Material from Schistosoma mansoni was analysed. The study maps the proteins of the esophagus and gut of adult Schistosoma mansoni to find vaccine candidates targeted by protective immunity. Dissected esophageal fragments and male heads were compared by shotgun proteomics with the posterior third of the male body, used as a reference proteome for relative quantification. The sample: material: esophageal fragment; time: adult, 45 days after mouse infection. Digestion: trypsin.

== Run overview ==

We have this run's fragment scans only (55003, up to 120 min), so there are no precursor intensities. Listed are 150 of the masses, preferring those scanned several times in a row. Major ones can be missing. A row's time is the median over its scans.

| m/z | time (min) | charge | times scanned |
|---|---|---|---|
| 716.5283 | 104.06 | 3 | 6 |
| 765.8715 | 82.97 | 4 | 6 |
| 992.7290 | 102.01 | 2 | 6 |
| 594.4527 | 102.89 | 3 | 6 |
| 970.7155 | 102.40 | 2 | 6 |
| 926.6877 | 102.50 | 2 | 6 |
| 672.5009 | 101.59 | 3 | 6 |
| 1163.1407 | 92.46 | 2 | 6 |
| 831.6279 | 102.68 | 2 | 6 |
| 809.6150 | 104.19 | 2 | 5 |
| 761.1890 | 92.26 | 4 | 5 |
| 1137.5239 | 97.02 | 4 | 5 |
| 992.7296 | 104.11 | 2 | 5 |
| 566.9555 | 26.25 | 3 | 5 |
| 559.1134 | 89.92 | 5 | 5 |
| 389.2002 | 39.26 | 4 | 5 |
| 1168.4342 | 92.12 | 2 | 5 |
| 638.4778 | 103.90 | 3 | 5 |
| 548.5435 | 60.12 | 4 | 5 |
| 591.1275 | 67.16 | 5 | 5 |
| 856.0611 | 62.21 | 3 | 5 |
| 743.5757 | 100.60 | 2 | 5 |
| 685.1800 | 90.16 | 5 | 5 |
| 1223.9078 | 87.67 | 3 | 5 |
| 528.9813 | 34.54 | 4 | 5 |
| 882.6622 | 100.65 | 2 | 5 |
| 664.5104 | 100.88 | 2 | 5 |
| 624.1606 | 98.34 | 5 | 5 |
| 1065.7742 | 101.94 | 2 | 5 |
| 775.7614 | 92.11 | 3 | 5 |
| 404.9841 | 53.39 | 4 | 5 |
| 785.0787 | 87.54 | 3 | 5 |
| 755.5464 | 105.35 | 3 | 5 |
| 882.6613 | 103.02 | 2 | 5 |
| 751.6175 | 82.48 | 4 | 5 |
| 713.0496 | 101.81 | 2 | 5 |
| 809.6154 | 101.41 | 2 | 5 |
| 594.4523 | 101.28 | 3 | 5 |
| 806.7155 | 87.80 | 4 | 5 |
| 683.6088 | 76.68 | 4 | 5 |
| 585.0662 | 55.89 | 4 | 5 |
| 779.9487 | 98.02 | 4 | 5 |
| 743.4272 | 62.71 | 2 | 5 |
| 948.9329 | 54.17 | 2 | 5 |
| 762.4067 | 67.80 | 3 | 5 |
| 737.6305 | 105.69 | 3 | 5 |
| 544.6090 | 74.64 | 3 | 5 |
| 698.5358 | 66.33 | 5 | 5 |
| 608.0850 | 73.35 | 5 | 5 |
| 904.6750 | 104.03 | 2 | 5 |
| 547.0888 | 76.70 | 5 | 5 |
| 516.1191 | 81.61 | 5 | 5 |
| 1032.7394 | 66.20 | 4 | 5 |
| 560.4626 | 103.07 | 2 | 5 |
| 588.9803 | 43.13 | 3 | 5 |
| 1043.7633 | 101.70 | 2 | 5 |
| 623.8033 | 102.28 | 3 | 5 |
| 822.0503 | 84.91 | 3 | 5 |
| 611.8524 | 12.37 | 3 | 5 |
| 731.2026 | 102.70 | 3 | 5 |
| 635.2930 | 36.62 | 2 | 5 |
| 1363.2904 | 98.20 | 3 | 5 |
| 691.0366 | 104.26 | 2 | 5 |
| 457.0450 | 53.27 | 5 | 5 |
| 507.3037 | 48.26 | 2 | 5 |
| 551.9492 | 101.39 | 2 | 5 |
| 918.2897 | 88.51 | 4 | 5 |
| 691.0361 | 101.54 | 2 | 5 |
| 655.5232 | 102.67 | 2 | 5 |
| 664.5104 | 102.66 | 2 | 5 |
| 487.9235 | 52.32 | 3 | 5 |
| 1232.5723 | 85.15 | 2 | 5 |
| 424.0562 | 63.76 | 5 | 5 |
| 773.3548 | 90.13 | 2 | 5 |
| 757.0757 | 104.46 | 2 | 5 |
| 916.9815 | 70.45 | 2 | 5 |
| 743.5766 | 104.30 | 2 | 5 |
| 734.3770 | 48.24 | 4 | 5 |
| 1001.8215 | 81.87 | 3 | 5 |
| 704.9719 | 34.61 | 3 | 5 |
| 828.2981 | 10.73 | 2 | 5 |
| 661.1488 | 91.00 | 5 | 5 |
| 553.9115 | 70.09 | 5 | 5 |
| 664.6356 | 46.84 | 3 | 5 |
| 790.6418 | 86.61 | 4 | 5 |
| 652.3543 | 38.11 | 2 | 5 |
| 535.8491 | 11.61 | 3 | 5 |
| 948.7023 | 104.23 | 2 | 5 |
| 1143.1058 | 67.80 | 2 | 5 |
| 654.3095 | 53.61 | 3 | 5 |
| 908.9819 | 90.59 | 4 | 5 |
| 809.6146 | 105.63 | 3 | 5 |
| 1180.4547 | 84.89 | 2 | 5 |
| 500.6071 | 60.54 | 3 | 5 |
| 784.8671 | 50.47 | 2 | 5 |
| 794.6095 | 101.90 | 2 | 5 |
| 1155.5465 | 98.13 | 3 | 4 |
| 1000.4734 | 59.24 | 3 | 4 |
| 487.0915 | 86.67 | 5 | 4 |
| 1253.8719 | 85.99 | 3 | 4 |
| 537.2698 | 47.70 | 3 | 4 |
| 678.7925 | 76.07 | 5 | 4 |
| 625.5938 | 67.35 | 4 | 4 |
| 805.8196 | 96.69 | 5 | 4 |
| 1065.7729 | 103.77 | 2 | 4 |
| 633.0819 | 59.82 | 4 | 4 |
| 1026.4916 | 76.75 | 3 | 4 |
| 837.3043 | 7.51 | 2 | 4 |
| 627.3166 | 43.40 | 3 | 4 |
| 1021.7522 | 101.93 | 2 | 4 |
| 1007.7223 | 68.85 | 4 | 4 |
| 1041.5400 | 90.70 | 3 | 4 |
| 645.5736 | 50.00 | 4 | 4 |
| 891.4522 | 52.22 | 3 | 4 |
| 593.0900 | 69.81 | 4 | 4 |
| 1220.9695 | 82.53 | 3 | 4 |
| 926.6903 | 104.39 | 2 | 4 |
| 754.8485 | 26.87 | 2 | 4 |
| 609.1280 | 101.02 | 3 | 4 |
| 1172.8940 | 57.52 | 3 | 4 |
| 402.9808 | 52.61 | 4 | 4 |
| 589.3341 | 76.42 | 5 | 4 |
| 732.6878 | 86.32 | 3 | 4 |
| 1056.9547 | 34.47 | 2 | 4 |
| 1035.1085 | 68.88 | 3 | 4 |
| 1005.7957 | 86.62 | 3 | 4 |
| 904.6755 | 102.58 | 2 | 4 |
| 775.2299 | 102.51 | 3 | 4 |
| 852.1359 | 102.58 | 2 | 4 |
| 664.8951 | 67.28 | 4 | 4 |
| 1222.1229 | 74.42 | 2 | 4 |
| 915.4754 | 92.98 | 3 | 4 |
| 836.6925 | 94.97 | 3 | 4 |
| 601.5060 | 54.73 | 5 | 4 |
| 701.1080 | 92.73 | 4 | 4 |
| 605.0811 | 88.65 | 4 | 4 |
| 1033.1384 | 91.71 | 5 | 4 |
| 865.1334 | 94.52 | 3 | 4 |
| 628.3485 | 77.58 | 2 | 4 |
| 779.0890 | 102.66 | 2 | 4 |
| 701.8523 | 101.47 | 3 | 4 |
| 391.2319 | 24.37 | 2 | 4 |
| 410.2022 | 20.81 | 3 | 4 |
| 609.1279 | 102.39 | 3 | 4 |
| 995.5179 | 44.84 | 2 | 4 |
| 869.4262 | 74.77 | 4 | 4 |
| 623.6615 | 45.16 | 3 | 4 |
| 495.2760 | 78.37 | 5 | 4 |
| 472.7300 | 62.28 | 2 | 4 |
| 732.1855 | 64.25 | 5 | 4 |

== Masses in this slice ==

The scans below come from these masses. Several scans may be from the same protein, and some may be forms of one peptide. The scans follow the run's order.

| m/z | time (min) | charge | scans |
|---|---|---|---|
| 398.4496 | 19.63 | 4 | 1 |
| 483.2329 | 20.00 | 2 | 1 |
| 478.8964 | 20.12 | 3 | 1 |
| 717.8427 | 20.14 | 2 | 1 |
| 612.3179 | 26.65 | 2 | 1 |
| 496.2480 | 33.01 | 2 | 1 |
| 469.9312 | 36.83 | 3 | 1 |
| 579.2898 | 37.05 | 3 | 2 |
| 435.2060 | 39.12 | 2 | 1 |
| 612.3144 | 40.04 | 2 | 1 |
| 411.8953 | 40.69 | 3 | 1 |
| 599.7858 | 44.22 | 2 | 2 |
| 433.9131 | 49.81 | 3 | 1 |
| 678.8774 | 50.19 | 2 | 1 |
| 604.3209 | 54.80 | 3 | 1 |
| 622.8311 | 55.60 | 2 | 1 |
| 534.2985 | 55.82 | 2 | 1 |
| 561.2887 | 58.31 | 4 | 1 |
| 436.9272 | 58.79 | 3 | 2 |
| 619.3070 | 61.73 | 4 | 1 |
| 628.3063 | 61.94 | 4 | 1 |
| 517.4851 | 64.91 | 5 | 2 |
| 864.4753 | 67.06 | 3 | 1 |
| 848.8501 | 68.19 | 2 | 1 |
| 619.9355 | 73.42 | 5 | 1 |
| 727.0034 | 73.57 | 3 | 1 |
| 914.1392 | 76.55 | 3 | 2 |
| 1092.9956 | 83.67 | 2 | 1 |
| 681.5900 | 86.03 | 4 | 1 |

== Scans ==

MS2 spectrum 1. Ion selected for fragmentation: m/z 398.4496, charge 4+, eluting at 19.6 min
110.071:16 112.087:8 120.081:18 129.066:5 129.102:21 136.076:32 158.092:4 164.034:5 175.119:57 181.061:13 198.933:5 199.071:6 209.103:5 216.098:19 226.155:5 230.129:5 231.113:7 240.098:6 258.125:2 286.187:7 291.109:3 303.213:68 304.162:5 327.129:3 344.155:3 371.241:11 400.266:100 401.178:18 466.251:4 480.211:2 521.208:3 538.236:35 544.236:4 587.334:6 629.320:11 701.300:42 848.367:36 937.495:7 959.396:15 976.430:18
Possible sequences:
- SQQFYHREDPKR (0.99)
Peak labels:
110.071 16 imm(H)
112.087 8 imm(R-NH3)
120.081 18 imm(F)
129.066 5 ?
129.102 21 ?
136.076 32 imm(Y)
158.092 4 y1-NH3
164.034 5 ?
175.119 57 y1
181.061 13 ?
198.933 5 ?
199.071 6 b2-NH3
209.103 5 ?
216.098 19 b2
226.155 5 internal PK
230.129 5 ?
231.113 7 ?
240.098 6 ?
258.125 2 ?
286.187 7 y2-NH3
291.109 3 ?
303.213 68 y2
304.162 5 ?
327.129 3 b3-NH3
344.155 3 b3
371.241 11 ?
400.266 100 y3
401.178 18 internal RED
466.251 4 ?
480.211 2 ?
521.208 3 ?
538.236 35 internal HRED
544.236 4 ?
587.334 6 ?
629.320 11 ?
701.300 42 ?
848.367 36 ?
937.495 7 y7
959.396 15 ?
976.430 18 ?

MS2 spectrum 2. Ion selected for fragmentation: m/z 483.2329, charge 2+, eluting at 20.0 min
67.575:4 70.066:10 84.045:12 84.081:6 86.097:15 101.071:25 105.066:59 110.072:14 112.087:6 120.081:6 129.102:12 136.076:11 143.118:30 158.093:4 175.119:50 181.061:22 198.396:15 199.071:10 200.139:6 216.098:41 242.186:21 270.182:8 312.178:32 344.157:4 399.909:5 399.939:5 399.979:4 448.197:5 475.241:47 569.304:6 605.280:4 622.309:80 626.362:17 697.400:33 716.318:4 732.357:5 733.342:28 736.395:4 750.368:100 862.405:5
Against scan 1, this peptide measures about 625.32 Da lighter. The peaks in common include scan 1's b2, b3 and y1. Shifted by that mass: scan 1's y7 to 312.18 (y2 here).
Possible sequences:
- SQQFYHR (0.99)
Peak labels:
67.575 4 ?
70.066 10 ?
84.045 12 imm(Q-NH3)
84.081 6 ?
86.097 15 ?
101.071 25 imm(Q)
105.066 59 ?
110.072 14 imm(H)
112.087 6 imm(R-NH3)
120.081 6 imm(F)
129.102 12 ?
136.076 11 imm(Y)
143.118 30 ?
158.093 4 y1-NH3
175.119 50 y1
181.061 22 ?
198.396 15 ?
199.071 10 b2-NH3
200.139 6 ?
216.098 41 b2
242.186 21 ?
270.182 8 ?
312.178 32 y2
344.157 4 b3
399.909 5 ?
399.939 5 ?
399.979 4 ?
448.197 5 internal FYH
475.241 47 y3
569.304 6 ?
605.280 4 y4-NH3
622.309 80 y4
626.362 17 ?
697.400 33 ?
716.318 4 ?
732.357 5 ?
733.342 28 y5-NH3
736.395 4 ?
750.368 100 y5
862.405 5 ?

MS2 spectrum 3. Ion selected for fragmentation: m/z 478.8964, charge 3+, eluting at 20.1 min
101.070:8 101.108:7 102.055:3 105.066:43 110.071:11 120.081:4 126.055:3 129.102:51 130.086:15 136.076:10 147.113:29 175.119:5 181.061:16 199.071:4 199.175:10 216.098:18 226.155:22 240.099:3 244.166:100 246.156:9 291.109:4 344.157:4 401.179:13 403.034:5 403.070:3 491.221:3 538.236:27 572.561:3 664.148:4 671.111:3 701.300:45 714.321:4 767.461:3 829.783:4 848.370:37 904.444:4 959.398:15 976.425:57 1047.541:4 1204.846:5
Relative to scan 1, this peptide measures about 156.10 Da lighter. Shared peaks include that scan's b2 and b3. Moved by the same mass: scan 1's y2 to 147.11 (y1 here), y3 to 244.17 (y2 here).
Possible sequences:
- SQQFYHREDPK (0.99)
Peak labels:
101.070 8 imm(Q)
101.108 7 imm(K)
102.055 3 imm(E)
105.066 43 ?
110.071 11 imm(H)
120.081 4 imm(F)
126.055 3 ?
129.102 51 y1-H2O
130.086 15 y1-NH3
136.076 10 imm(Y)
147.113 29 y1
175.119 5 ?
181.061 16 ?
199.071 4 b2-NH3
199.175 10 ?
216.098 18 b2
226.155 22 y2-H2O
240.099 3 ?
244.166 100 y2
246.156 9 ?
291.109 4 ?
344.157 4 b3
401.179 13 internal RED
403.034 5 ?
403.070 3 ?
491.221 3 b4
538.236 27 internal HRED
572.561 3 ?
664.148 4 ?
671.111 3 ?
701.300 45 ?
714.321 4 ?
767.461 3 ?
829.783 4 ?
848.370 37 ?
904.444 4 ?
959.398 15 ?
976.425 57 ?
1047.541 4 ?
1204.846 5 ?

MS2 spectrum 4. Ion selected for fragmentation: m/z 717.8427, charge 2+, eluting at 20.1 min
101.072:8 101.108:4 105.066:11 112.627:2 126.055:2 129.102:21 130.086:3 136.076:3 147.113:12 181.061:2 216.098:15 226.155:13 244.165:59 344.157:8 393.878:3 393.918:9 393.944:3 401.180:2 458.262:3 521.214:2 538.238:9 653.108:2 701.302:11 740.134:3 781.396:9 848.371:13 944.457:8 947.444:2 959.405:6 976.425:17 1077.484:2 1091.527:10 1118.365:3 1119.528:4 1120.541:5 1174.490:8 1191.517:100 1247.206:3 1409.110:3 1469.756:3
Same neutral mass as scan 3, at another charge and at about the same time. Recurring here: that scan's b2, b3, y1 and y2.
Possible sequences:
- SQQFYHREDPK (0.99)
Peak labels:
101.072 8 imm(Q)
101.108 4 imm(K)
105.066 11 ?
112.627 2 ?
126.055 2 ?
129.102 21 y1-H2O
130.086 3 y1-NH3
136.076 3 imm(Y)
147.113 12 y1
181.061 2 ?
216.098 15 b2
226.155 13 y2-H2O
244.165 59 y2
344.157 8 b3
393.878 3 ?
393.918 9 ?
393.944 3 ?
401.180 2 internal RED
458.262 3 ?
521.214 2 ?
538.238 9 internal HRED
653.108 2 ?
701.302 11 ?
740.134 3 ?
781.396 9 y6
848.371 13 ?
944.457 8 y7
947.444 2 b7
959.405 6 ?
976.425 17 ?
1077.484 2 ?
1091.527 10 y8
1118.365 3 ?
1119.528 4 ?
1120.541 5 ?
1174.490 8 b9-NH3
1191.517 100 b9
1247.206 3 ?
1409.110 3 ?
1469.756 3 ?

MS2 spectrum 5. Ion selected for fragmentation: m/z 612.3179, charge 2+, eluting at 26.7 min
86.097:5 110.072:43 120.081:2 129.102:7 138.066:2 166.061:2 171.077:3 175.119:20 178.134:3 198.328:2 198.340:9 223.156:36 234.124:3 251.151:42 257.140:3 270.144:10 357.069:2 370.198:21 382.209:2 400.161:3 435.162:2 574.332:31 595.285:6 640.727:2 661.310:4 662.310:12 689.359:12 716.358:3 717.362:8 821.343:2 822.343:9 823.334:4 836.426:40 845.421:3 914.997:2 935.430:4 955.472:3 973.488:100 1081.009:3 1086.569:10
Possible sequences:
- HLHFDGVKDR (0.99)
Peak labels:
86.097 5 imm(L/I)
110.072 43 imm(H)
120.081 2 imm(F)
129.102 7 ?
138.066 2 ?
166.061 2 ?
171.077 3 ?
175.119 20 y1
178.134 3 ?
198.328 2 ?
198.340 9 ?
223.156 36 a2
234.124 3 ?
251.151 42 b2
257.140 3 ?
270.144 10 ?
357.069 2 ?
370.198 21 b3-H2O
382.209 2 ?
400.161 3 internal HFD
435.162 2 ?
574.332 31 y5
595.285 6 ?
640.727 2 ?
661.310 4 ?
662.310 12 ?
689.359 12 y6
716.358 3 ?
717.362 8 ?
821.343 2 ?
822.343 9 ?
823.334 4 ?
836.426 40 y7
845.421 3 ?
914.997 2 ?
935.430 4 ?
955.472 3 y8-H2O
973.488 100 y8
1081.009 3 ?
1086.569 10 y9

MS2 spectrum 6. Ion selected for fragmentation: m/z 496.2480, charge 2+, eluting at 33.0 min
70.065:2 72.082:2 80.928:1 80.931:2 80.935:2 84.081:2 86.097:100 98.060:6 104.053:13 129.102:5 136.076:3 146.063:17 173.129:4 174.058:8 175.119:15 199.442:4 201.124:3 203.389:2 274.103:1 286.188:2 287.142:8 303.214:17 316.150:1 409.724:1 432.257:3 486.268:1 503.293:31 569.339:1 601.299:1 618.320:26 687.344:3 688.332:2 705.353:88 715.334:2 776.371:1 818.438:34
Possible sequences:
- [Acetyl]-MLSDAEKR (0.99)
Peak labels:
70.065 2 ?
72.082 2 ?
80.928 1 ?
80.931 2 ?
80.935 2 ?
84.081 2 imm(K-NH3)
86.097 100 imm(L/I)
98.060 6 ?
104.053 13 imm(M)
129.102 5 ?
136.076 3 ?
146.063 17 a1
173.129 4 internal LS-CO
174.058 8 b1
175.119 15 y1
199.442 4 ?
201.124 3 internal LS
203.389 2 ?
274.103 1 internal SDA
286.188 2 y2-NH3
287.142 8 b2
303.214 17 y2
316.150 1 internal LSD
409.724 1 y7++
432.257 3 y3
486.268 1 y4-NH3
503.293 31 y4
569.339 1 ?
601.299 1 y5-NH3
618.320 26 y5
687.344 3 y6-H2O
688.332 2 y6-NH3
705.353 88 y6
715.334 2 ?
776.371 1 ?
818.438 34 y7

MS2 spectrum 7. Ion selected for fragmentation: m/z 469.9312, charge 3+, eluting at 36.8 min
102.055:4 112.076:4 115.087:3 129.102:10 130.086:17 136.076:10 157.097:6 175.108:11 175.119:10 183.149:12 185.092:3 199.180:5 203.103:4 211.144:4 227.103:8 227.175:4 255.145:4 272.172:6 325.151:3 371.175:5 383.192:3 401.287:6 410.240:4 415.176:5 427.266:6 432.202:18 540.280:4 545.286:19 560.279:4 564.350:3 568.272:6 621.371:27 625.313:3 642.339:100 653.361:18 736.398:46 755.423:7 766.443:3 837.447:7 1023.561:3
Possible sequences:
- IKANPEIPIC[Carbamidomethyl]PR (0.99)
Peak labels:
102.055 4 imm(E)
112.076 4 ?
115.087 3 ?
129.102 10 ?
130.086 17 ?
136.076 10 ?
157.097 6 ?
175.108 11 ?
175.119 10 y1
183.149 12 internal IP-CO
185.092 3 ?
199.180 5 ?
203.103 4 ?
211.144 4 internal IP
227.103 8 internal PE
227.175 4 ?
255.145 4 y2-NH3
272.172 6 y2
325.151 3 ?
371.175 5 internal PIC[Carbamidomethyl]
383.192 3 ?
401.287 6 ?
410.240 4 b4-NH3
415.176 5 y3-NH3
427.266 6 b4
432.202 18 y3
540.280 4 ?
545.286 19 y4
560.279 4 ?
564.350 3 ?
568.272 6 ?
621.371 27 ?
625.313 3 y5-NH3
642.339 100 y5
653.361 18 b6
736.398 46 ?
755.423 7 y6
766.443 3 b7
837.447 7 ?
1023.561 3 ?

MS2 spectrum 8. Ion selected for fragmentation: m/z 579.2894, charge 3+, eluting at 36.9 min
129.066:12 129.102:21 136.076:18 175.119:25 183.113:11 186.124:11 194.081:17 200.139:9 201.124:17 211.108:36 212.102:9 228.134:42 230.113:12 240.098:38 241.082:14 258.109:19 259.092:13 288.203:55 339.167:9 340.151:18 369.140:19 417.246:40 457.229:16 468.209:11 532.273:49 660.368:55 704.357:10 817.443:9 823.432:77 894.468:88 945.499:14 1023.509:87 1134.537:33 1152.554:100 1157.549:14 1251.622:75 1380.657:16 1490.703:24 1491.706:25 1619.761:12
Possible sequences:
- VQQEVEEAYKDELR (0.99)
Peak labels:
129.066 12 ?
129.102 21 ?
136.076 18 imm(Y)
175.119 25 y1
183.113 11 ?
186.124 11 ?
194.081 17 ?
200.139 9 a2
201.124 17 ?
211.108 36 b2-NH3
212.102 9 ?
228.134 42 b2
230.113 12 internal QE-CO
240.098 38 internal QE-H2O
241.082 14 internal EE-H2O
258.109 19 internal QE
259.092 13 internal EE
288.203 55 y2
339.167 9 b3-NH3
340.151 18 ?
369.140 19 ?
417.246 40 y3
457.229 16 ?
468.209 11 b4-NH3
532.273 49 y4
660.368 55 y5
704.357 10 ?
817.443 9 ?
823.432 77 y6
894.468 88 y7
945.499 14 ?
1023.509 87 y8
1134.537 33 y9-H2O
1152.554 100 y9
1157.549 14 ?
1251.622 75 y10
1380.657 16 y11
1490.703 24 y12-H2O
1491.706 25 y12-NH3
1619.761 12 y13-NH3

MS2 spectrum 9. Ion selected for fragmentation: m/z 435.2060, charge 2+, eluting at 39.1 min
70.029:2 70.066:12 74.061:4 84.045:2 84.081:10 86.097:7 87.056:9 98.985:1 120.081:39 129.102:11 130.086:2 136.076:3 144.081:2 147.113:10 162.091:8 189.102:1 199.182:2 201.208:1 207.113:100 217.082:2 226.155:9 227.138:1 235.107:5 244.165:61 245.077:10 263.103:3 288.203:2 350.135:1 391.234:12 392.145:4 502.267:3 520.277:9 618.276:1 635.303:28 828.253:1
Possible sequences:
- SFDEFPK (0.99)
Peak labels:
70.029 2 ?
70.066 12 imm(P)
74.061 4 ?
84.045 2 imm(E-H2O)
84.081 10 imm(K-NH3)
86.097 7 ?
87.056 9 ?
98.985 1 ?
120.081 39 imm(F)
129.102 11 y1-H2O
130.086 2 y1-NH3
136.076 3 ?
144.081 2 ?
147.113 10 y1
162.091 8 ?
189.102 1 ?
199.182 2 ?
201.208 1 ?
207.113 100 a2
217.082 2 internal DE-CO
226.155 9 y2-H2O
227.138 1 y2-NH3
235.107 5 b2
244.165 61 y2
245.077 10 internal DE
263.103 3 internal FD
288.203 2 ?
350.135 1 b3
391.234 12 y3
392.145 4 internal FDE
502.267 3 y4-H2O
520.277 9 y4
618.276 1 y5-NH3
635.303 28 y5
828.253 1 ?

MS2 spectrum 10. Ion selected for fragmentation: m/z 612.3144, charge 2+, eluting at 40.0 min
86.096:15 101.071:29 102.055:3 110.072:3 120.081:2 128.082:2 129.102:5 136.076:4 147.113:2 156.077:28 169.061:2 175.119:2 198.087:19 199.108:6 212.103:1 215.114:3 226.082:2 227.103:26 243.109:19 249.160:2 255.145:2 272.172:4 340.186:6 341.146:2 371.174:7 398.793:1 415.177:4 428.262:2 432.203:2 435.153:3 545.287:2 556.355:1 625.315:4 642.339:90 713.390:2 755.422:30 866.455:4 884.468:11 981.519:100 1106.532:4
Compared with scan 7, this peptide measures about 184.16 Da lighter. The peaks in common include that scan's y1, y2, y3, y4, y5 and y6. Shifted by that mass: scan 7's b4 to 243.11 (b2 here).
Possible sequences:
- [Carbamidomethyl]-ANPEIPIC[Carbamidomethyl]PR (0.70)
Peak labels:
86.096 15 imm(L/I)
101.071 29 a1
102.055 3 imm(E)
110.072 3 ?
120.081 2 ?
128.082 2 ?
129.102 5 ?
136.076 4 ?
147.113 2 ?
156.077 28 ?
169.061 2 ?
175.119 2 y1
198.087 19 ?
199.108 6 internal PE-CO
212.103 1 internal NP
215.114 3 a2
226.082 2 b2-NH3
227.103 26 internal PE
243.109 19 b2
249.160 2 ?
255.145 2 y2-NH3
272.172 4 y2
340.186 6 internal PEI
341.146 2 internal NPE
371.174 7 internal PIC[Carbamidomethyl]
398.793 1 ?
415.177 4 y3-NH3
428.262 2 ?
432.203 2 y3
435.153 3 ?
545.287 2 y4
556.355 1 ?
625.315 4 y5-NH3
642.339 90 y5
713.390 2 ?
755.422 30 y6
866.455 4 y7-H2O
884.468 11 y7
981.519 100 y8
1106.532 4 ?

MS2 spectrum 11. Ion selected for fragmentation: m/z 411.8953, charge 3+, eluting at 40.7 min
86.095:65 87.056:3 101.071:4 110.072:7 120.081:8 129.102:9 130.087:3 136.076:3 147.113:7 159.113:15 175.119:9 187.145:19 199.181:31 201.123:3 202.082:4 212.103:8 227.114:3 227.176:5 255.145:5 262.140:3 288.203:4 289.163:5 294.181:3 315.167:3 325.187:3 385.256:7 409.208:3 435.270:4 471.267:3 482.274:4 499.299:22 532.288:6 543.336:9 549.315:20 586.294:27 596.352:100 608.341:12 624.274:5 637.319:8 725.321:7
Possible sequences:
- SRINDVNFLR (0.99)
Peak labels:
86.095 65 imm(L/I)
87.056 3 imm(N)
101.071 4 ?
110.072 7 ?
120.081 8 imm(F)
129.102 9 ?
130.087 3 ?
136.076 3 ?
147.113 7 ?
159.113 15 ?
175.119 9 y1
187.145 19 ?
199.181 31 ?
201.123 3 ?
202.082 4 ?
212.103 8 ?
227.114 3 b2-NH3
227.176 5 ?
255.145 5 ?
262.140 3 ?
288.203 4 y2
289.163 5 ?
294.181 3 ?
315.167 3 ?
325.187 3 ?
385.256 7 ?
409.208 3 ?
435.270 4 y3
471.267 3 b4
482.274 4 ?
499.299 22 ?
532.288 6 y4-NH3
543.336 9 ?
549.315 20 y4
586.294 27 b5
596.352 100 ?
608.341 12 ?
624.274 5 ?
637.319 8 ?
725.321 7 ?

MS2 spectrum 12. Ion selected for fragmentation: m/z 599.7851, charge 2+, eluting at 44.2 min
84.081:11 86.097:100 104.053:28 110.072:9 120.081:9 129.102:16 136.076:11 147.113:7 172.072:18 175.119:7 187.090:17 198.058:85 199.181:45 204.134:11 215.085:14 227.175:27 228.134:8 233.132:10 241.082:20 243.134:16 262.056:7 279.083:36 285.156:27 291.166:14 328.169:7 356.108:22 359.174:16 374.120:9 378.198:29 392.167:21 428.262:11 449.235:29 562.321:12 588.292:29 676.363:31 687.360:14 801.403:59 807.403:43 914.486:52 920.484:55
Possible sequences:
- MM[Oxidation]LMNIASSGK (0.75)
- M[Oxidation]MLMNIASSGK (0.25)
The fragments leave the site open.
Peak labels for the first candidate:
84.081 11 imm(K-NH3)
86.097 100 imm(L/I)
104.053 28 imm(M)
110.072 9 ?
120.081 9 ?
129.102 16 y1-H2O
136.076 11 ?
147.113 7 y1
172.072 18 ?
175.119 7 ?
187.090 17 ?
198.058 85 ?
199.181 45 ?
204.134 11 y2
215.085 14 b2-CH4SO
227.175 27 ?
228.134 8 internal NI
233.132 10 ?
241.082 20 ?
243.134 16 ?
262.056 7 ?
279.083 36 b2
285.156 27 ?
291.166 14 y3
328.169 7 b3-CH4SO
356.108 22 ?
359.174 16 internal LMN
374.120 9 ?
378.198 29 y4
392.167 21 b3
428.262 11 ?
449.235 29 y5
562.321 12 y6
588.292 29 ?
676.363 31 y7
687.360 14 ?
801.403 59 ?
807.403 43 y8
914.486 52 ?
920.484 55 y9
Likely co-fragmented peptide: NGLINVC[Carbamidomethyl]PVGR [z=2] - 172.07 b2 | 175.12 y1 | 285.16 b3 | 428.26 y4 | 588.29 y5 | 687.36 y6 | 801.40 y7 | 914.49 y8

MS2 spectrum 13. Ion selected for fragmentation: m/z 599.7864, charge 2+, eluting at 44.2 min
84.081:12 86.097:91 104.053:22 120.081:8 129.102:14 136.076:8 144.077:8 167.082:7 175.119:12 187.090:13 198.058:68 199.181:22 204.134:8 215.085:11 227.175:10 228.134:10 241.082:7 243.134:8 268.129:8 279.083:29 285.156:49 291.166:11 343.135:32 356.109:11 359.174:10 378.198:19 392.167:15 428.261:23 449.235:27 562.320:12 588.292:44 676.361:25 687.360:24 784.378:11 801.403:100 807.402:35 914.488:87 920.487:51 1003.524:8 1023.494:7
Possible sequences:
- M[Oxidation]MLMNIASSGK (0.55)
- MM[Oxidation]LMNIASSGK (0.40)
The fragments leave the site open.
Peak labels for the first candidate:
84.081 12 imm(K-NH3)
86.097 91 imm(L/I)
104.053 22 imm(M)
120.081 8 ?
129.102 14 y1-H2O
136.076 8 ?
144.077 8 ?
167.082 7 ?
175.119 12 ?
187.090 13 ?
198.058 68 ?
199.181 22 ?
204.134 8 y2
215.085 11 b2-CH4SO
227.175 10 ?
228.134 10 ?
241.082 7 ?
243.134 8 ?
268.129 8 ?
279.083 29 b2
285.156 49 ?
291.166 11 y3
343.135 32 ?
356.109 11 ?
359.174 10 internal LMN
378.198 19 y4
392.167 15 b3
428.261 23 ?
449.235 27 y5
562.320 12 y6
588.292 44 ?
676.361 25 y7
687.360 24 ?
784.378 11 ?
801.403 100 ?
807.402 35 y8
914.488 87 ?
920.487 51 y9
1003.524 8 ?
1023.494 7 ?
Likely co-fragmented peptide: NGLINVC[Carbamidomethyl]PVGR [z=2] - 175.12 y1 | 285.16 b3 | 428.26 y4 | 588.29 y5 | 687.36 y6 | 801.40 y7 | 914.49 y8

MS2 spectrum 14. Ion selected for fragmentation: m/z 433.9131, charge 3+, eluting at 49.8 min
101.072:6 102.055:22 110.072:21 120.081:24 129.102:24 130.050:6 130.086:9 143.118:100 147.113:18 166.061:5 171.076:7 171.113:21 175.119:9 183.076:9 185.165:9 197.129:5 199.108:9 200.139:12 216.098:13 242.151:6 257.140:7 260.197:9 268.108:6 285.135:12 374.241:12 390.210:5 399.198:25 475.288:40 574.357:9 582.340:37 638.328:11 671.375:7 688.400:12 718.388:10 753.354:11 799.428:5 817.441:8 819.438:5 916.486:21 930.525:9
Possible sequences:
- GIAQLENVTNLK (0.99)
Peak labels:
101.072 6 imm(Q)
102.055 22 imm(E)
110.072 21 ?
120.081 24 ?
129.102 24 y1-H2O
130.050 6 ?
130.086 9 y1-NH3
143.118 100 a2
147.113 18 y1
166.061 5 ?
171.076 7 ?
171.113 21 b2
175.119 9 ?
183.076 9 ?
185.165 9 ?
197.129 5 ?
199.108 9 ?
200.139 12 ?
216.098 13 internal TN
242.151 6 b3
257.140 7 ?
260.197 9 y2
268.108 6 ?
285.135 12 ?
374.241 12 y3
390.210 5 ?
399.198 25 ?
475.288 40 y4
574.357 9 y5
582.340 37 ?
638.328 11 ?
671.375 7 y6-NH3
688.400 12 y6
718.388 10 ?
753.354 11 ?
799.428 5 y7-H2O
817.441 8 y7
819.438 5 ?
916.486 21 ?
930.525 9 y8

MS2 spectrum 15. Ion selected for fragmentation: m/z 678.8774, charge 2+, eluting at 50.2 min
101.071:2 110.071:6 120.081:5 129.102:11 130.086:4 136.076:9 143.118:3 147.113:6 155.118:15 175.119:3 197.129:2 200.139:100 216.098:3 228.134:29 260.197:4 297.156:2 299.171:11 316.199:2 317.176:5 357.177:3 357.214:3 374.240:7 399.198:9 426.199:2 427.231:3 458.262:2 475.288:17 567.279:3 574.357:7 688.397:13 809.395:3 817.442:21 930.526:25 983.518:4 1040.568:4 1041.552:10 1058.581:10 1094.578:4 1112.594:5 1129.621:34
Relative to scan 14, this peptide measures about 57.02 Da heavier. The peaks in common include that scan's y1, y2, y3, y4, y5, y6, y7 and y8. Moved by the same mass: that scan's b2 to 228.13, b3 to 299.17.
Possible sequences:
- [Carbamidomethyl]-GIAQLENVTNLK (0.60)
Peak labels:
101.071 2 imm(Q)
110.071 6 ?
120.081 5 ?
129.102 11 y1-H2O
130.086 4 y1-NH3
136.076 9 ?
143.118 3 ?
147.113 6 y1
155.118 15 ?
175.119 3 ?
197.129 2 ?
200.139 100 a2
216.098 3 internal TN
228.134 29 b2
260.197 4 y2
297.156 2 ?
299.171 11 b3
316.199 2 ?
317.176 5 ?
357.177 3 internal LEN
357.214 3 y3-NH3
374.240 7 y3
399.198 9 ?
426.199 2 ?
427.231 3 b4
458.262 2 y4-NH3
475.288 17 y4
567.279 3 ?
574.357 7 y5
688.397 13 y6
809.395 3 ?
817.442 21 y7
930.526 25 y8
983.518 4 b9
1040.568 4 y9-H2O
1041.552 10 y9-NH3
1058.581 10 y9
1094.578 4 ?
1112.594 5 y10-NH3
1129.621 34 y10

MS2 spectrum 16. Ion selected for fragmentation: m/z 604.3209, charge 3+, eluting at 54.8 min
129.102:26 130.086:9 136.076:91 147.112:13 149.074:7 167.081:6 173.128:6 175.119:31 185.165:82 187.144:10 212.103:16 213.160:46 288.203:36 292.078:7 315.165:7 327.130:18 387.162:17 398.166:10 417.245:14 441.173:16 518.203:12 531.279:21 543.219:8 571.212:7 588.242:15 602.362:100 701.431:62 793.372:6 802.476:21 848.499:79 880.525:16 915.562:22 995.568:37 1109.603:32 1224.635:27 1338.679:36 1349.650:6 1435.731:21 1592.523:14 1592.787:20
Possible sequences:
- VLYPNDNFFVGKELR (0.99)
Peak labels:
129.102 26 ?
130.086 9 ?
136.076 91 imm(Y)
147.112 13 ?
149.074 7 ?
167.081 6 ?
173.128 6 ?
175.119 31 y1
185.165 82 a2
187.144 10 ?
212.103 16 internal PN
213.160 46 b2
288.203 36 y2
292.078 7 ?
315.165 7 internal GKE
327.130 18 internal PND
387.162 17 ?
398.166 10 ?
417.245 14 y3
441.173 16 internal PNDN
518.203 12 ?
531.279 21 ?
543.219 8 ?
571.212 7 ?
588.242 15 internal PNDNF
602.362 100 y5
701.431 62 y6
793.372 6 ?
802.476 21 ?
848.499 79 y7
880.525 16 ?
915.562 22 ?
995.568 37 y8
1109.603 32 y9
1224.635 27 y10
1338.679 36 y11
1349.650 6 ?
1435.731 21 y12
1592.523 14 ?
1592.787 20 ?

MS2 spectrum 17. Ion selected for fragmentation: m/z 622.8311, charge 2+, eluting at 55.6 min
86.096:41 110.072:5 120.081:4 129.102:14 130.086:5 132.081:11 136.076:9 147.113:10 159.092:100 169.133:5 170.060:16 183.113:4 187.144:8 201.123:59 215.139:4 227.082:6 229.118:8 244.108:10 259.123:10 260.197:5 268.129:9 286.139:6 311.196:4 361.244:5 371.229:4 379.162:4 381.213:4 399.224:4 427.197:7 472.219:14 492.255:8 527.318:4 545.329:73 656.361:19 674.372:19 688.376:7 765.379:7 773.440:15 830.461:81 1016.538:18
Possible sequences:
- DIWGVEPSTIK (0.99)
Peak labels:
86.096 41 imm(L/I)
110.072 5 ?
120.081 4 ?
129.102 14 y1-H2O
130.086 5 y1-NH3
132.081 11 ?
136.076 9 ?
147.113 10 y1
159.092 100 imm(W)
169.133 5 ?
170.060 16 ?
183.113 4 ?
187.144 8 internal TI-CO
201.123 59 a2
215.139 4 internal TI
227.082 6 ?
229.118 8 b2
244.108 10 internal WG
259.123 10 ?
260.197 5 y2
268.129 9 internal GVE-H2O
286.139 6 internal GVE
311.196 4 ?
361.244 5 y3
371.229 4 ?
379.162 4 ?
381.213 4 ?
399.224 4 internal PSTI
427.197 7 ?
472.219 14 b4
492.255 8 ?
527.318 4 y5-H2O
545.329 73 y5
656.361 19 y6-H2O
674.372 19 y6
688.376 7 ?
765.379 7 ?
773.440 15 y7
830.461 81 y8
1016.538 18 y9

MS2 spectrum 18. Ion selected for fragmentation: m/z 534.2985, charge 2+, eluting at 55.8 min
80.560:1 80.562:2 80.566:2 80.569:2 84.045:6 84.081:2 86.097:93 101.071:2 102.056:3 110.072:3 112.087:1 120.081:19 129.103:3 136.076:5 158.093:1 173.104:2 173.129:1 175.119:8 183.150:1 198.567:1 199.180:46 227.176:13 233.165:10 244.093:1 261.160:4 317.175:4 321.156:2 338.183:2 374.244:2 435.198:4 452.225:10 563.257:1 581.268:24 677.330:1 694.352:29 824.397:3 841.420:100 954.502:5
Possible sequences:
- LIFLENYR (0.99)
Peak labels:
80.560 1 ?
80.562 2 ?
80.566 2 ?
80.569 2 ?
84.045 6 imm(E-H2O)
84.081 2 ?
86.097 93 imm(L/I)
101.071 2 ?
102.056 3 imm(E)
110.072 3 ?
112.087 1 imm(R-NH3)
120.081 19 imm(F)
129.103 3 ?
136.076 5 imm(Y)
158.093 1 y1-NH3
173.104 2 ?
173.129 1 ?
175.119 8 y1
183.150 1 ?
198.567 1 ?
199.180 46 a2
227.176 13 b2
233.165 10 internal IF-CO
244.093 1 internal EN
261.160 4 internal IF
317.175 4 ?
321.156 2 y2-NH3
338.183 2 y2
374.244 2 b3
435.198 4 y3-NH3
452.225 10 y3
563.257 1 y4-H2O
581.268 24 y4
677.330 1 y5-NH3
694.352 29 y5
824.397 3 y6-NH3
841.420 100 y6
954.502 5 y7

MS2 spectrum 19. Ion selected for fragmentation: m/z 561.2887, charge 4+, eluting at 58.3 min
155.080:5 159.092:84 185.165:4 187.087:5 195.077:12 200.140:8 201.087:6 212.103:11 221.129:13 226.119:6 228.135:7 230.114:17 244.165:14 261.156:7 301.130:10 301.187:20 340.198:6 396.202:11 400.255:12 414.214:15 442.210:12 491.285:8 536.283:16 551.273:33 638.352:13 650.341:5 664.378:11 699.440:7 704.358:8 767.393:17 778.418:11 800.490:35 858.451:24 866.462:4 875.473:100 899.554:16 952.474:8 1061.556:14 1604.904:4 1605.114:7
Possible sequences:
- TQTFKDFAELWPNKFQNK (0.90)
Peak labels:
155.080 5 ?
159.092 84 imm(W)
185.165 4 ?
187.087 5 ?
195.077 12 ?
200.140 8 ?
201.087 6 internal AE
212.103 11 b2-H2O
221.129 13 ?
226.119 6 ?
228.135 7 ?
230.114 17 b2
244.165 14 ?
261.156 7 y2
301.130 10 ?
301.187 20 ?
340.198 6 internal PNK
396.202 11 ?
400.255 12 ?
414.214 15 ?
442.210 12 ?
491.285 8 ?
536.283 16 y4
551.273 33 ?
638.352 13 ?
650.341 5 ?
664.378 11 y5
699.440 7 ?
704.358 8 ?
767.393 17 ?
778.418 11 y6
800.490 35 ?
858.451 24 y7-NH3
866.462 4 ?
875.473 100 y7
899.554 16 ?
952.474 8 ?
1061.556 14 y8
1604.904 4 ?
1605.114 7 ?
Likely co-fragmented peptide: HYIHVLNLNTHVTSLVVGPK [z=4] - 244.17 y2 | 301.13 b2 | 301.19 y3 | 400.26 y4 | 414.21 b3 | 551.27 b4 | 650.34 b5 | 699.44 y7 | 800.49 y8 | 899.55 y9

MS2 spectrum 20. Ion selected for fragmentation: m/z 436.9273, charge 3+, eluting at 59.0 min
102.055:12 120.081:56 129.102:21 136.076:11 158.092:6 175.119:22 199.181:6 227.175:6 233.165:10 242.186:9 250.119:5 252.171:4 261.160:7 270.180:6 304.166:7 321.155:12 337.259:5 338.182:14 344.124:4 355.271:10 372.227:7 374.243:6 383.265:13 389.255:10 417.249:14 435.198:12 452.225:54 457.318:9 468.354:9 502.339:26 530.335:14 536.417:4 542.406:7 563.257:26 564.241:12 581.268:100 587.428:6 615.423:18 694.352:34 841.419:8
Against scan 18, the neutral mass is about 241.18 Da heavier. Recurring here: scan 18's y1, y2, y3, y4, y5 and y6. Moved by the same mass: scan 18's b2 to 468.35 (b4 here), b3 to 615.42 (b5 here).
Possible sequences:
- LKLIFLENYR (0.99)
Peak labels:
102.055 12 imm(E)
120.081 56 imm(F)
129.102 21 ?
136.076 11 imm(Y)
158.092 6 y1-NH3
175.119 22 y1
199.181 6 internal LI-CO
227.175 6 internal LI
233.165 10 internal IF-CO
242.186 9 b2
250.119 5 ?
252.171 4 ?
261.160 7 internal IF
270.180 6 ?
304.166 7 ?
321.155 12 y2-NH3
337.259 5 b3-H2O
338.182 14 y2
344.124 4 ?
355.271 10 b3
372.227 7 ?
374.243 6 internal LIF
383.265 13 ?
389.255 10 ?
417.249 14 ?
435.198 12 y3-NH3
452.225 54 y3
457.318 9 ?
468.354 9 b4
502.339 26 internal KLIF
530.335 14 ?
536.417 4 ?
542.406 7 ?
563.257 26 y4-H2O
564.241 12 y4-NH3
581.268 100 y4
587.428 6 a5
615.423 18 b5
694.352 34 y5
841.419 8 y6

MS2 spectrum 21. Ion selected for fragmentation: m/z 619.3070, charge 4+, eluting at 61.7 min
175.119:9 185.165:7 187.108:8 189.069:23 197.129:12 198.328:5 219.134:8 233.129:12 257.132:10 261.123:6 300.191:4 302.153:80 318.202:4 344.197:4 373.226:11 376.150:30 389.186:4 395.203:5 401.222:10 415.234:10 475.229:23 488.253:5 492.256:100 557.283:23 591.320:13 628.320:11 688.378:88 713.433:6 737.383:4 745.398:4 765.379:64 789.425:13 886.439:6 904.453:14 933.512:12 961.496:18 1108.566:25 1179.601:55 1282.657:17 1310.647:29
Possible sequences:
- RWVDAHPVFAMPYDTPVPGYR (0.99)
Peak labels:
175.119 9 y1
185.165 7 ?
187.108 8 ?
189.069 23 ?
197.129 12 internal PV
198.328 5 ?
219.134 8 ?
233.129 12 internal PY-CO
257.132 10 ?
261.123 6 internal PY
300.191 4 ?
302.153 80 ?
318.202 4 ?
344.197 4 internal PVF
373.226 11 ?
376.150 30 internal PYD
389.186 4 ?
395.203 5 y3
401.222 10 ?
415.234 10 internal PVFA
475.229 23 y4-NH3
488.253 5 ?
492.256 100 y4
557.283 23 b4
591.320 13 y5
628.320 11 b5
688.378 88 y6
713.433 6 ?
737.383 4 a6
745.398 4 ?
765.379 64 b6
789.425 13 y7
886.439 6 y8-H2O
904.453 14 y8
933.512 12 ?
961.496 18 b8
1108.566 25 b9
1179.601 55 b10
1282.657 17 a11
1310.647 29 b11

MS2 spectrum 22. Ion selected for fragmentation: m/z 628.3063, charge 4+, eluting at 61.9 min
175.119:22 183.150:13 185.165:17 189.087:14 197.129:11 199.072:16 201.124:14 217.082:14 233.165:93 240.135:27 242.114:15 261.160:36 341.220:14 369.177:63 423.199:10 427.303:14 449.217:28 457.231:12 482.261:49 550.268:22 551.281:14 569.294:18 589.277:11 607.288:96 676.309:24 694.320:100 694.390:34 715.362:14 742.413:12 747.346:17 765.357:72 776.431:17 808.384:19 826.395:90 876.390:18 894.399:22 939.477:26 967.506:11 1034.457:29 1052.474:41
Possible sequences:
- IFPAAELSEQISTAGTEASGTGNMK (0.90)
Peak labels:
175.119 22 ?
183.150 13 ?
185.165 17 ?
189.087 14 internal ST
197.129 11 ?
199.072 16 internal SE-H2O
201.124 14 internal LS
217.082 14 internal SE
233.165 93 a2
240.135 27 internal PAA
242.114 15 ?
261.160 36 b2
341.220 14 ?
369.177 63 internal PAAE
423.199 10 ?
427.303 14 ?
449.217 28 y4
457.231 12 ?
482.261 49 internal PAAEL
550.268 22 y5
551.281 14 ?
569.294 18 internal PAAELS
589.277 11 y6-H2O
607.288 96 y6
676.309 24 y7-H2O
694.320 100 y7
694.390 34 ?
715.362 14 ?
742.413 12 b7
747.346 17 y8-H2O
765.357 72 y8
776.431 17 ?
808.384 19 ?
826.395 90 ?
876.390 18 y9-H2O
894.399 22 y9
939.477 26 ?
967.506 11 ?
1034.457 29 y11-H2O
1052.474 41 y11

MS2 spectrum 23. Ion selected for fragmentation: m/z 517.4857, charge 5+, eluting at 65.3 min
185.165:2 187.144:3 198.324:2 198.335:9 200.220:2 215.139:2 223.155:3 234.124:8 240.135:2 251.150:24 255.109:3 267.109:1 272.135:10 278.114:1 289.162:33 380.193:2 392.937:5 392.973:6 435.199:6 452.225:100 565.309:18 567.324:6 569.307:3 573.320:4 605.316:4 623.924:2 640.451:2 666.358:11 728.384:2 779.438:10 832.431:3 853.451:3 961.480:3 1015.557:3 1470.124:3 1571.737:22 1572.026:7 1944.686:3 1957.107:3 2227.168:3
Possible sequences:
- IHEYKRQLLNC[Carbamidomethyl]LHVITLYNR (0.99)
Peak labels:
185.165 2 ?
187.144 3 internal IT-CO
198.324 2 ?
198.335 9 ?
200.220 2 ?
215.139 2 internal IT
223.155 3 a2
234.124 8 ?
240.135 2 ?
251.150 24 b2
255.109 3 ?
267.109 1 internal HE
272.135 10 b4++
278.114 1 internal YN
289.162 33 y2
380.193 2 b3
392.937 5 ?
392.973 6 ?
435.199 6 y3-NH3
452.225 100 y3
565.309 18 y4
567.324 6 ?
569.307 3 b13+++
573.320 4 ?
605.316 4 ?
623.924 2 ?
640.451 2 ?
666.358 11 y5
728.384 2 b11++
779.438 10 y6
832.431 3 ?
853.451 3 b13++
961.480 3 ?
1015.557 3 ?
1470.124 3 ?
1571.737 22 ?
1572.026 7 ?
1944.686 3 ?
1957.107 3 ?
2227.168 3 ?

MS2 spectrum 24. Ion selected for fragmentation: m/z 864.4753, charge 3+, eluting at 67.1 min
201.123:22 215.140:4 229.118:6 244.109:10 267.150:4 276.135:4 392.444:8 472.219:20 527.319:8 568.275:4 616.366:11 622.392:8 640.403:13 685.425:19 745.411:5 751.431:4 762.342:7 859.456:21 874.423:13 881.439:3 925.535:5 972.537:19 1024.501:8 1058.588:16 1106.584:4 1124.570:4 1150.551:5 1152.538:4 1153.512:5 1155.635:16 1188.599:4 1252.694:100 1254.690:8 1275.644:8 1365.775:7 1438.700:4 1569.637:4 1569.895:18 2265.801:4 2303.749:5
Possible sequences:
- DIWGVEPSTIKLPPPFEPAIEKK (0.90)
Peak labels:
201.123 22 a2
215.140 4 internal TI
229.118 6 b2
244.109 10 internal WG
267.150 4 ?
276.135 4 ?
392.444 8 ?
472.219 20 b4
527.319 8 internal PSTIK
568.275 4 internal PPPFE
616.366 11 ?
622.392 8 ?
640.403 13 internal PSTIKL
685.425 19 y6
745.411 5 ?
751.431 4 ?
762.342 7 ?
859.456 21 ?
874.423 13 ?
881.439 3 ?
925.535 5 ?
972.537 19 ?
1024.501 8 ?
1058.588 16 y9
1106.584 4 ?
1124.570 4 ?
1150.551 5 ?
1152.538 4 ?
1153.512 5 ?
1155.635 16 y10
1188.599 4 ?
1252.694 100 y11
1254.690 8 ?
1275.644 8 ?
1365.775 7 y12
1438.700 4 ?
1569.637 4 ?
1569.895 18 ?
2265.801 4 ?
2303.749 5 ?
Likely co-fragmented peptide: FFDNEISSNVYSSEINEGLEVAK [z=3] - 616.37 y6 | 745.41 y7 | 859.46 y8 | 972.54 y9 | 1153.51 b10 | 1275.64 y12 | 1438.70 y13

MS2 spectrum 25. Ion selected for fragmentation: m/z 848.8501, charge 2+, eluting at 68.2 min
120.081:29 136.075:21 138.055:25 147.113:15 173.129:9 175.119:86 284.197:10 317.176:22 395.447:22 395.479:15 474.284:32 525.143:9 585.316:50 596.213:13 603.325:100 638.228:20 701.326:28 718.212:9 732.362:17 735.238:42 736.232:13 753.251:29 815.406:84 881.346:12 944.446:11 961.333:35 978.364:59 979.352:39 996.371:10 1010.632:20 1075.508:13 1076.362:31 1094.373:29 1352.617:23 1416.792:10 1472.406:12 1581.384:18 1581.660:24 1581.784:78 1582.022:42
Possible sequences:
- DGWQVEEPDEWLR + a calcium ion in place of two protons (+37.947 Da) (site open) (0.90)
Peak labels:
120.081 29 ?
136.075 21 ?
138.055 25 ?
147.113 15 ?
173.129 9 ?
175.119 86 y1
284.197 10 ?
317.176 22 ?
395.447 22 ?
395.479 15 ?
474.284 32 y3
525.143 9 ?
585.316 50 y4-H2O
596.213 13 ?
603.325 100 y4
638.228 20 ?
701.326 28 y5-NH3
718.212 9 ?
732.362 17 ?
735.238 42 b6-H2O
736.232 13 b6-NH3
753.251 29 b6
815.406 84 y6
881.346 12 ?
944.446 11 y7
961.333 35 b8-H2O
978.364 59 ?
979.352 39 b8
996.371 10 ?
1010.632 20 ?
1075.508 13 ?
1076.362 31 b9-H2O
1094.373 29 b9
1352.617 23 ?
1416.792 10 ?
1472.406 12 ?
1581.384 18 ?
1581.660 24 y12
1581.784 78 ?
1582.022 42 ?

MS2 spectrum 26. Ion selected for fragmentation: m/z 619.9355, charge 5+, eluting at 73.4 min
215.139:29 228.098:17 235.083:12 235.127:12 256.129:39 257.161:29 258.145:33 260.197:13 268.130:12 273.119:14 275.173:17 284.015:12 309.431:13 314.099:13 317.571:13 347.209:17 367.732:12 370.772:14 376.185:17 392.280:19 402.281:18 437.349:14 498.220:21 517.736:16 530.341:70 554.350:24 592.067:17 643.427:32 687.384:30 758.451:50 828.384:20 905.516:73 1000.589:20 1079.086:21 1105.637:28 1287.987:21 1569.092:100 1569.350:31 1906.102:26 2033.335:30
Possible sequences:
- AKFASYLEQHYGVTINPASLFDIQVKR (0.90)
Peak labels:
215.139 29 ?
228.098 17 ?
235.083 12 ?
235.127 12 ?
256.129 39 internal PAS
257.161 29 y4-NH3++
258.145 33 internal GVT
260.197 13 ?
268.130 12 ?
273.119 14 ?
275.173 17 ?
284.015 12 ?
309.431 13 ?
314.099 13 ?
317.571 13 ?
347.209 17 b3
367.732 12 ?
370.772 14 ?
376.185 17 internal LFD
392.280 19 ?
402.281 18 y3
437.349 14 ?
498.220 21 ?
517.736 16 ?
530.341 70 y4
554.350 24 ?
592.067 17 ?
643.427 32 y5
687.384 30 ?
758.451 50 y6
828.384 20 ?
905.516 73 y7
1000.589 20 y8-H2O
1079.086 21 ?
1105.637 28 y9
1287.987 21 ?
1569.092 100 ?
1569.350 31 ?
1906.102 26 ?
2033.335 30 ?

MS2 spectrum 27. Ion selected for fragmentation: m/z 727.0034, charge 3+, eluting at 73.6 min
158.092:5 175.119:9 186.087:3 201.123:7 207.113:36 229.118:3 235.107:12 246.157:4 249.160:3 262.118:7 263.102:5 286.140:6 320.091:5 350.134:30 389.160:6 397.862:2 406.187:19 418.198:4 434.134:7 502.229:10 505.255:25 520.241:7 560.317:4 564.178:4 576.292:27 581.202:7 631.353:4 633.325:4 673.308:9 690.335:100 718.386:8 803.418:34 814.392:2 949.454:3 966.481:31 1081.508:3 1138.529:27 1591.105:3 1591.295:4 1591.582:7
Possible sequences:
- SFDLGIFNM[Oxidation]GDYINAVC[Carbamidomethyl]AR (0.99)
Peak labels:
158.092 5 y1-NH3
175.119 9 y1
186.087 3 internal NA
201.123 7 internal DL-CO
207.113 36 a2
229.118 3 internal DL
235.107 12 b2
246.157 4 y2
249.160 3 ?
262.118 7 internal FN
263.102 5 internal FD
286.140 6 internal DLG
320.091 5 internal M[Oxidation]GD
350.134 30 b3
389.160 6 y3-NH3
397.862 2 ?
406.187 19 y3
418.198 4 ?
434.134 7 internal NM[Oxidation]GD
502.229 10 b5-H2O
505.255 25 y4
520.241 7 b5
560.317 4 ?
564.178 4 ?
576.292 27 y5
581.202 7 ?
631.353 4 ?
633.325 4 b6
673.308 9 y6-NH3
690.335 100 y6
718.386 8 ?
803.418 34 y7
814.392 2 ?
949.454 3 y8-NH3
966.481 31 y8
1081.508 3 y9
1138.529 27 y10
1591.105 3 ?
1591.295 4 ?
1591.582 7 ?

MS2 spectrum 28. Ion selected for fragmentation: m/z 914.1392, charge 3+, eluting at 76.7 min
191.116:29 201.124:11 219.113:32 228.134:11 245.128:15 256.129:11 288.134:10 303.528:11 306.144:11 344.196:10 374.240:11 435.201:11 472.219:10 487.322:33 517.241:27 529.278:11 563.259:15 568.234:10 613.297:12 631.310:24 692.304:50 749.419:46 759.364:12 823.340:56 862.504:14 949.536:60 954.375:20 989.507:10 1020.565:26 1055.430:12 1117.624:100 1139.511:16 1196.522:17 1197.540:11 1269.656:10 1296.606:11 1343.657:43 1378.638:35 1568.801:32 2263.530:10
Possible sequences:
- FASYLEQHYGVTINPASLFDIQVK (0.90)
Peak labels:
191.116 29 a2
201.124 11 internal VT
219.113 32 b2
228.134 11 internal IN
245.128 15 ?
256.129 11 internal PAS
288.134 10 b3-H2O
303.528 11 ?
306.144 11 b3
344.196 10 ?
374.240 11 y3
435.201 11 ?
472.219 10 ?
487.322 33 y4
517.241 27 ?
529.278 11 ?
563.259 15 ?
568.234 10 ?
613.297 12 ?
631.310 24 internal PASLFD
692.304 50 ?
749.419 46 y6
759.364 12 ?
823.340 56 ?
862.504 14 y7
949.536 60 y8
954.375 20 ?
989.507 10 ?
1020.565 26 y9
1055.430 12 ?
1117.624 100 y10
1139.511 16 b9
1196.522 17 ?
1197.540 11 ?
1269.656 10 ?
1296.606 11 ?
1343.657 43 ?
1378.638 35 b12-H2O
1568.801 32 ?
2263.530 10 ?

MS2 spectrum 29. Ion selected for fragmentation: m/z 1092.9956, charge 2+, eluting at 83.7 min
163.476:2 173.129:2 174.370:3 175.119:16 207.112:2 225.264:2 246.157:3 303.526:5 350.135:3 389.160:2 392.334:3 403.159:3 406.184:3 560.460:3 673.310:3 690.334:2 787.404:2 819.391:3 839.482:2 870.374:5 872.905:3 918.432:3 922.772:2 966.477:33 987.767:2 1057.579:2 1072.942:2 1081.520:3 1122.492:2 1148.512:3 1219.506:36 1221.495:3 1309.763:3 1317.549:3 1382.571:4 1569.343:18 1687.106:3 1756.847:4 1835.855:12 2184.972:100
Possible sequences:
- SFDLGIFNMGDYINAVC[Carbamidomethyl]AR with a sodium ion in place of a proton (+21.982 Da); the site is not settled (0.40)
Peak labels:
163.476 2 ?
173.129 2 ?
174.370 3 ?
175.119 16 y1
207.112 2 a2
225.264 2 ?
246.157 3 y2
303.526 5 ?
350.135 3 b3
389.160 2 y3-NH3
392.334 3 ?
403.159 3 ?
406.184 3 y3
560.460 3 ?
673.310 3 y6-NH3
690.334 2 y6
787.404 2 ?
819.391 3 ?
839.482 2 ?
870.374 5 ?
872.905 3 ?
918.432 3 y16++
922.772 2 ?
966.477 33 y8
987.767 2 ?
1057.579 2 ?
1072.942 2 ?
1081.520 3 ?
1122.492 2 ?
1148.512 3 ?
1219.506 36 b11
1221.495 3 ?
1309.763 3 ?
1317.549 3 ?
1382.571 4 b12
1569.343 18 ?
1687.106 3 ?
1756.847 4 ?
1835.855 12 y16
2184.972 100 prec

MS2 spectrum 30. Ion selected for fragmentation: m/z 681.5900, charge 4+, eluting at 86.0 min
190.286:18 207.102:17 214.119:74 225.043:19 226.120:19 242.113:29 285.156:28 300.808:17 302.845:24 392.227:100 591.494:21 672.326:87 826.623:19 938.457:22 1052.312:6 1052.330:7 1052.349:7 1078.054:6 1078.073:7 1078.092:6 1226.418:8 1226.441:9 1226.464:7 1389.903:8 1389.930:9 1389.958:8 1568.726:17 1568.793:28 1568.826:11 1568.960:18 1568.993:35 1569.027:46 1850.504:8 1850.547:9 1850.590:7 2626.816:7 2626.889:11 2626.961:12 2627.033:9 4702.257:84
Possible sequences:
- NVATSLDFYQALARTVWDHLC[Carbamidomethyl]SR (0.60)
Peak labels:
190.286 18 ?
207.102 17 ?
214.119 74 b2
225.043 19 ?
226.120 19 ?
242.113 29 ?
285.156 28 b3
300.808 17 ?
302.845 24 ?
392.227 100 ?
591.494 21 ?
672.326 87 y5
826.623 19 ?
938.457 22 y15++
1052.312 6 ?
1052.330 7 ?
1052.349 7 ?
1078.054 6 ?
1078.073 7 ?
1078.092 6 ?
1226.418 8 ?
1226.441 9 ?
1226.464 7 ?
1389.903 8 ?
1389.930 9 ?
1389.958 8 ?
1568.726 17 ?
1568.793 28 ?
1568.826 11 ?
1568.960 18 ?
1568.993 35 ?
1569.027 46 ?
1850.504 8 ?
1850.547 9 ?
1850.590 7 ?
2626.816 7 ?
2626.889 11 ?
2626.961 12 ?
2627.033 9 ?
4702.257 84 ?

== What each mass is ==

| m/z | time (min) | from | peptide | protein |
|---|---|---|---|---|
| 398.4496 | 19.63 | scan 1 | SQQFYHREDPKR | Alpha-1,4 glucan phosphorylase (A0A3Q0KNL7) |
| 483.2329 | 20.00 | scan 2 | SQQFYHR | Alpha-1,4 glucan phosphorylase (A0A3Q0KNL7) |
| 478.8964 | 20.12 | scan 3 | SQQFYHREDPK | Alpha-1,4 glucan phosphorylase (A0A3Q0KNL7) |
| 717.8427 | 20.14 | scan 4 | SQQFYHREDPK | Alpha-1,4 glucan phosphorylase (A0A3Q0KNL7) |
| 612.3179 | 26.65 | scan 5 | HLHFDGVKDR | Alpha-1,4 glucan phosphorylase (A0A3Q0KNL7) |
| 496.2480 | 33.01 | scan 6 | [Acetyl]-MLSDAEKR | Alpha-1,4 glucan phosphorylase (A0A3Q0KNL7) |
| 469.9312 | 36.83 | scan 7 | IKANPEIPIC[Carbamidomethyl]PR | Alpha-1,4 glucan phosphorylase (A0A3Q0KNL7) |
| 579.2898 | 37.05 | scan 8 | VQQEVEEAYKDELR | Alpha-1,4 glucan phosphorylase (A0A3Q0KNL7) |
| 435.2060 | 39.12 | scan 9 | SFDEFPK | Alpha-1,4 glucan phosphorylase (A0A3Q0KNL7) |
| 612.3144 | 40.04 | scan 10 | [Carbamidomethyl]-ANPEIPIC[Carbamidomethyl]PR (uncertain) | Alpha-1,4 glucan phosphorylase (A0A3Q0KNL7), if the peptide is right |
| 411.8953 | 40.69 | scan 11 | SRINDVNFLR | Alpha-1,4 glucan phosphorylase (A0A3Q0KNL7) |
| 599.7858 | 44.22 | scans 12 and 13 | MM[Oxidation]LMNIASSGK (site uncertain) | Alpha-1,4 glucan phosphorylase (A0A3Q0KNL7) |
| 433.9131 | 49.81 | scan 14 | GIAQLENVTNLK | Alpha-1,4 glucan phosphorylase (A0A3Q0KNL7) |
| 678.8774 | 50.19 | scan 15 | [Carbamidomethyl]-GIAQLENVTNLK (uncertain) | Alpha-1,4 glucan phosphorylase (A0A3Q0KNL7), if the peptide is right |
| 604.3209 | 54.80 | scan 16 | VLYPNDNFFVGKELR | Alpha-1,4 glucan phosphorylase (A0A3Q0KNL7) |
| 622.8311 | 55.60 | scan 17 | DIWGVEPSTIK | Alpha-1,4 glucan phosphorylase (A0A3Q0KNL7) |
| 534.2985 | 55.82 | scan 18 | LIFLENYR | Alpha-1,4 glucan phosphorylase (A0A3Q0KNL7) |
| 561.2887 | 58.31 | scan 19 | TQTFKDFAELWPNKFQNK | Alpha-1,4 glucan phosphorylase (A0A3Q0KNL7) |
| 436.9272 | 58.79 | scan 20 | LKLIFLENYR | Alpha-1,4 glucan phosphorylase (A0A3Q0KNL7) |
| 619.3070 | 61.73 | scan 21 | RWVDAHPVFAMPYDTPVPGYR | Alpha-1,4 glucan phosphorylase (A0A3Q0KNL7) |
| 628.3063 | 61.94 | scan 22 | IFPAAELSEQISTAGTEASGTGNMK | Alpha-1,4 glucan phosphorylase (A0A3Q0KNL7) |
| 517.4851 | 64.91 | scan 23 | IHEYKRQLLNC[Carbamidomethyl]LHVITLYNR | Alpha-1,4 glucan phosphorylase (A0A3Q0KNL7) |
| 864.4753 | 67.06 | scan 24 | DIWGVEPSTIKLPPPFEPAIEKK | Alpha-1,4 glucan phosphorylase (A0A3Q0KNL7) |
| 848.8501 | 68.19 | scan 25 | DGWQVEEPDEWLR with a calcium ion in place of two protons (+37.947 Da); the site is not settled | Alpha-1,4 glucan phosphorylase (A0A3Q0KNL7) |
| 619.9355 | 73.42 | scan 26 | AKFASYLEQHYGVTINPASLFDIQVKR | Alpha-1,4 glucan phosphorylase (A0A3Q0KNL7) |
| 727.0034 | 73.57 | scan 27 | SFDLGIFNM[Oxidation]GDYINAVC[Carbamidomethyl]AR | Alpha-1,4 glucan phosphorylase (A0A3Q0KNL7) |
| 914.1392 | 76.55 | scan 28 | FASYLEQHYGVTINPASLFDIQVK | Alpha-1,4 glucan phosphorylase (A0A3Q0KNL7) |
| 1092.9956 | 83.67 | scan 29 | SFDLGIFNMGDYINAVC[Carbamidomethyl]AR, carrying a sodium ion in place of a proton (+21.982 Da) at an undetermined site (only a guess) | Alpha-1,4 glucan phosphorylase (A0A3Q0KNL7), if the peptide is right |
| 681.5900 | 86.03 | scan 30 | NVATSLDFYQALARTVWDHLC[Carbamidomethyl]SR (uncertain) | Alpha-1,4 glucan phosphorylase (A0A3Q0KNL7), if the peptide is right |

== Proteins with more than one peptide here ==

- Scans 1, 2, 3, 4, 5, 6, 7, 8, 9, 11, 12, 13, 14, 16, 17, 18, 19, 20, 21, 22, 23, 24, 25, 26, 27 and 28: 24 peptides of Alpha-1,4 glucan phosphorylase (A0A3Q0KNL7). These scans cover residues 1-8, 15-26, 32-41, 68-79, 170-182, 213-233, 250-268, 277-291, 319-325, 459-476, 519-528, 539-597, 636-645, 652-676, 779-792, 796-806 and 819-841 of its 841 residues. Scans 10, 15, 29 and 30 may belong here too.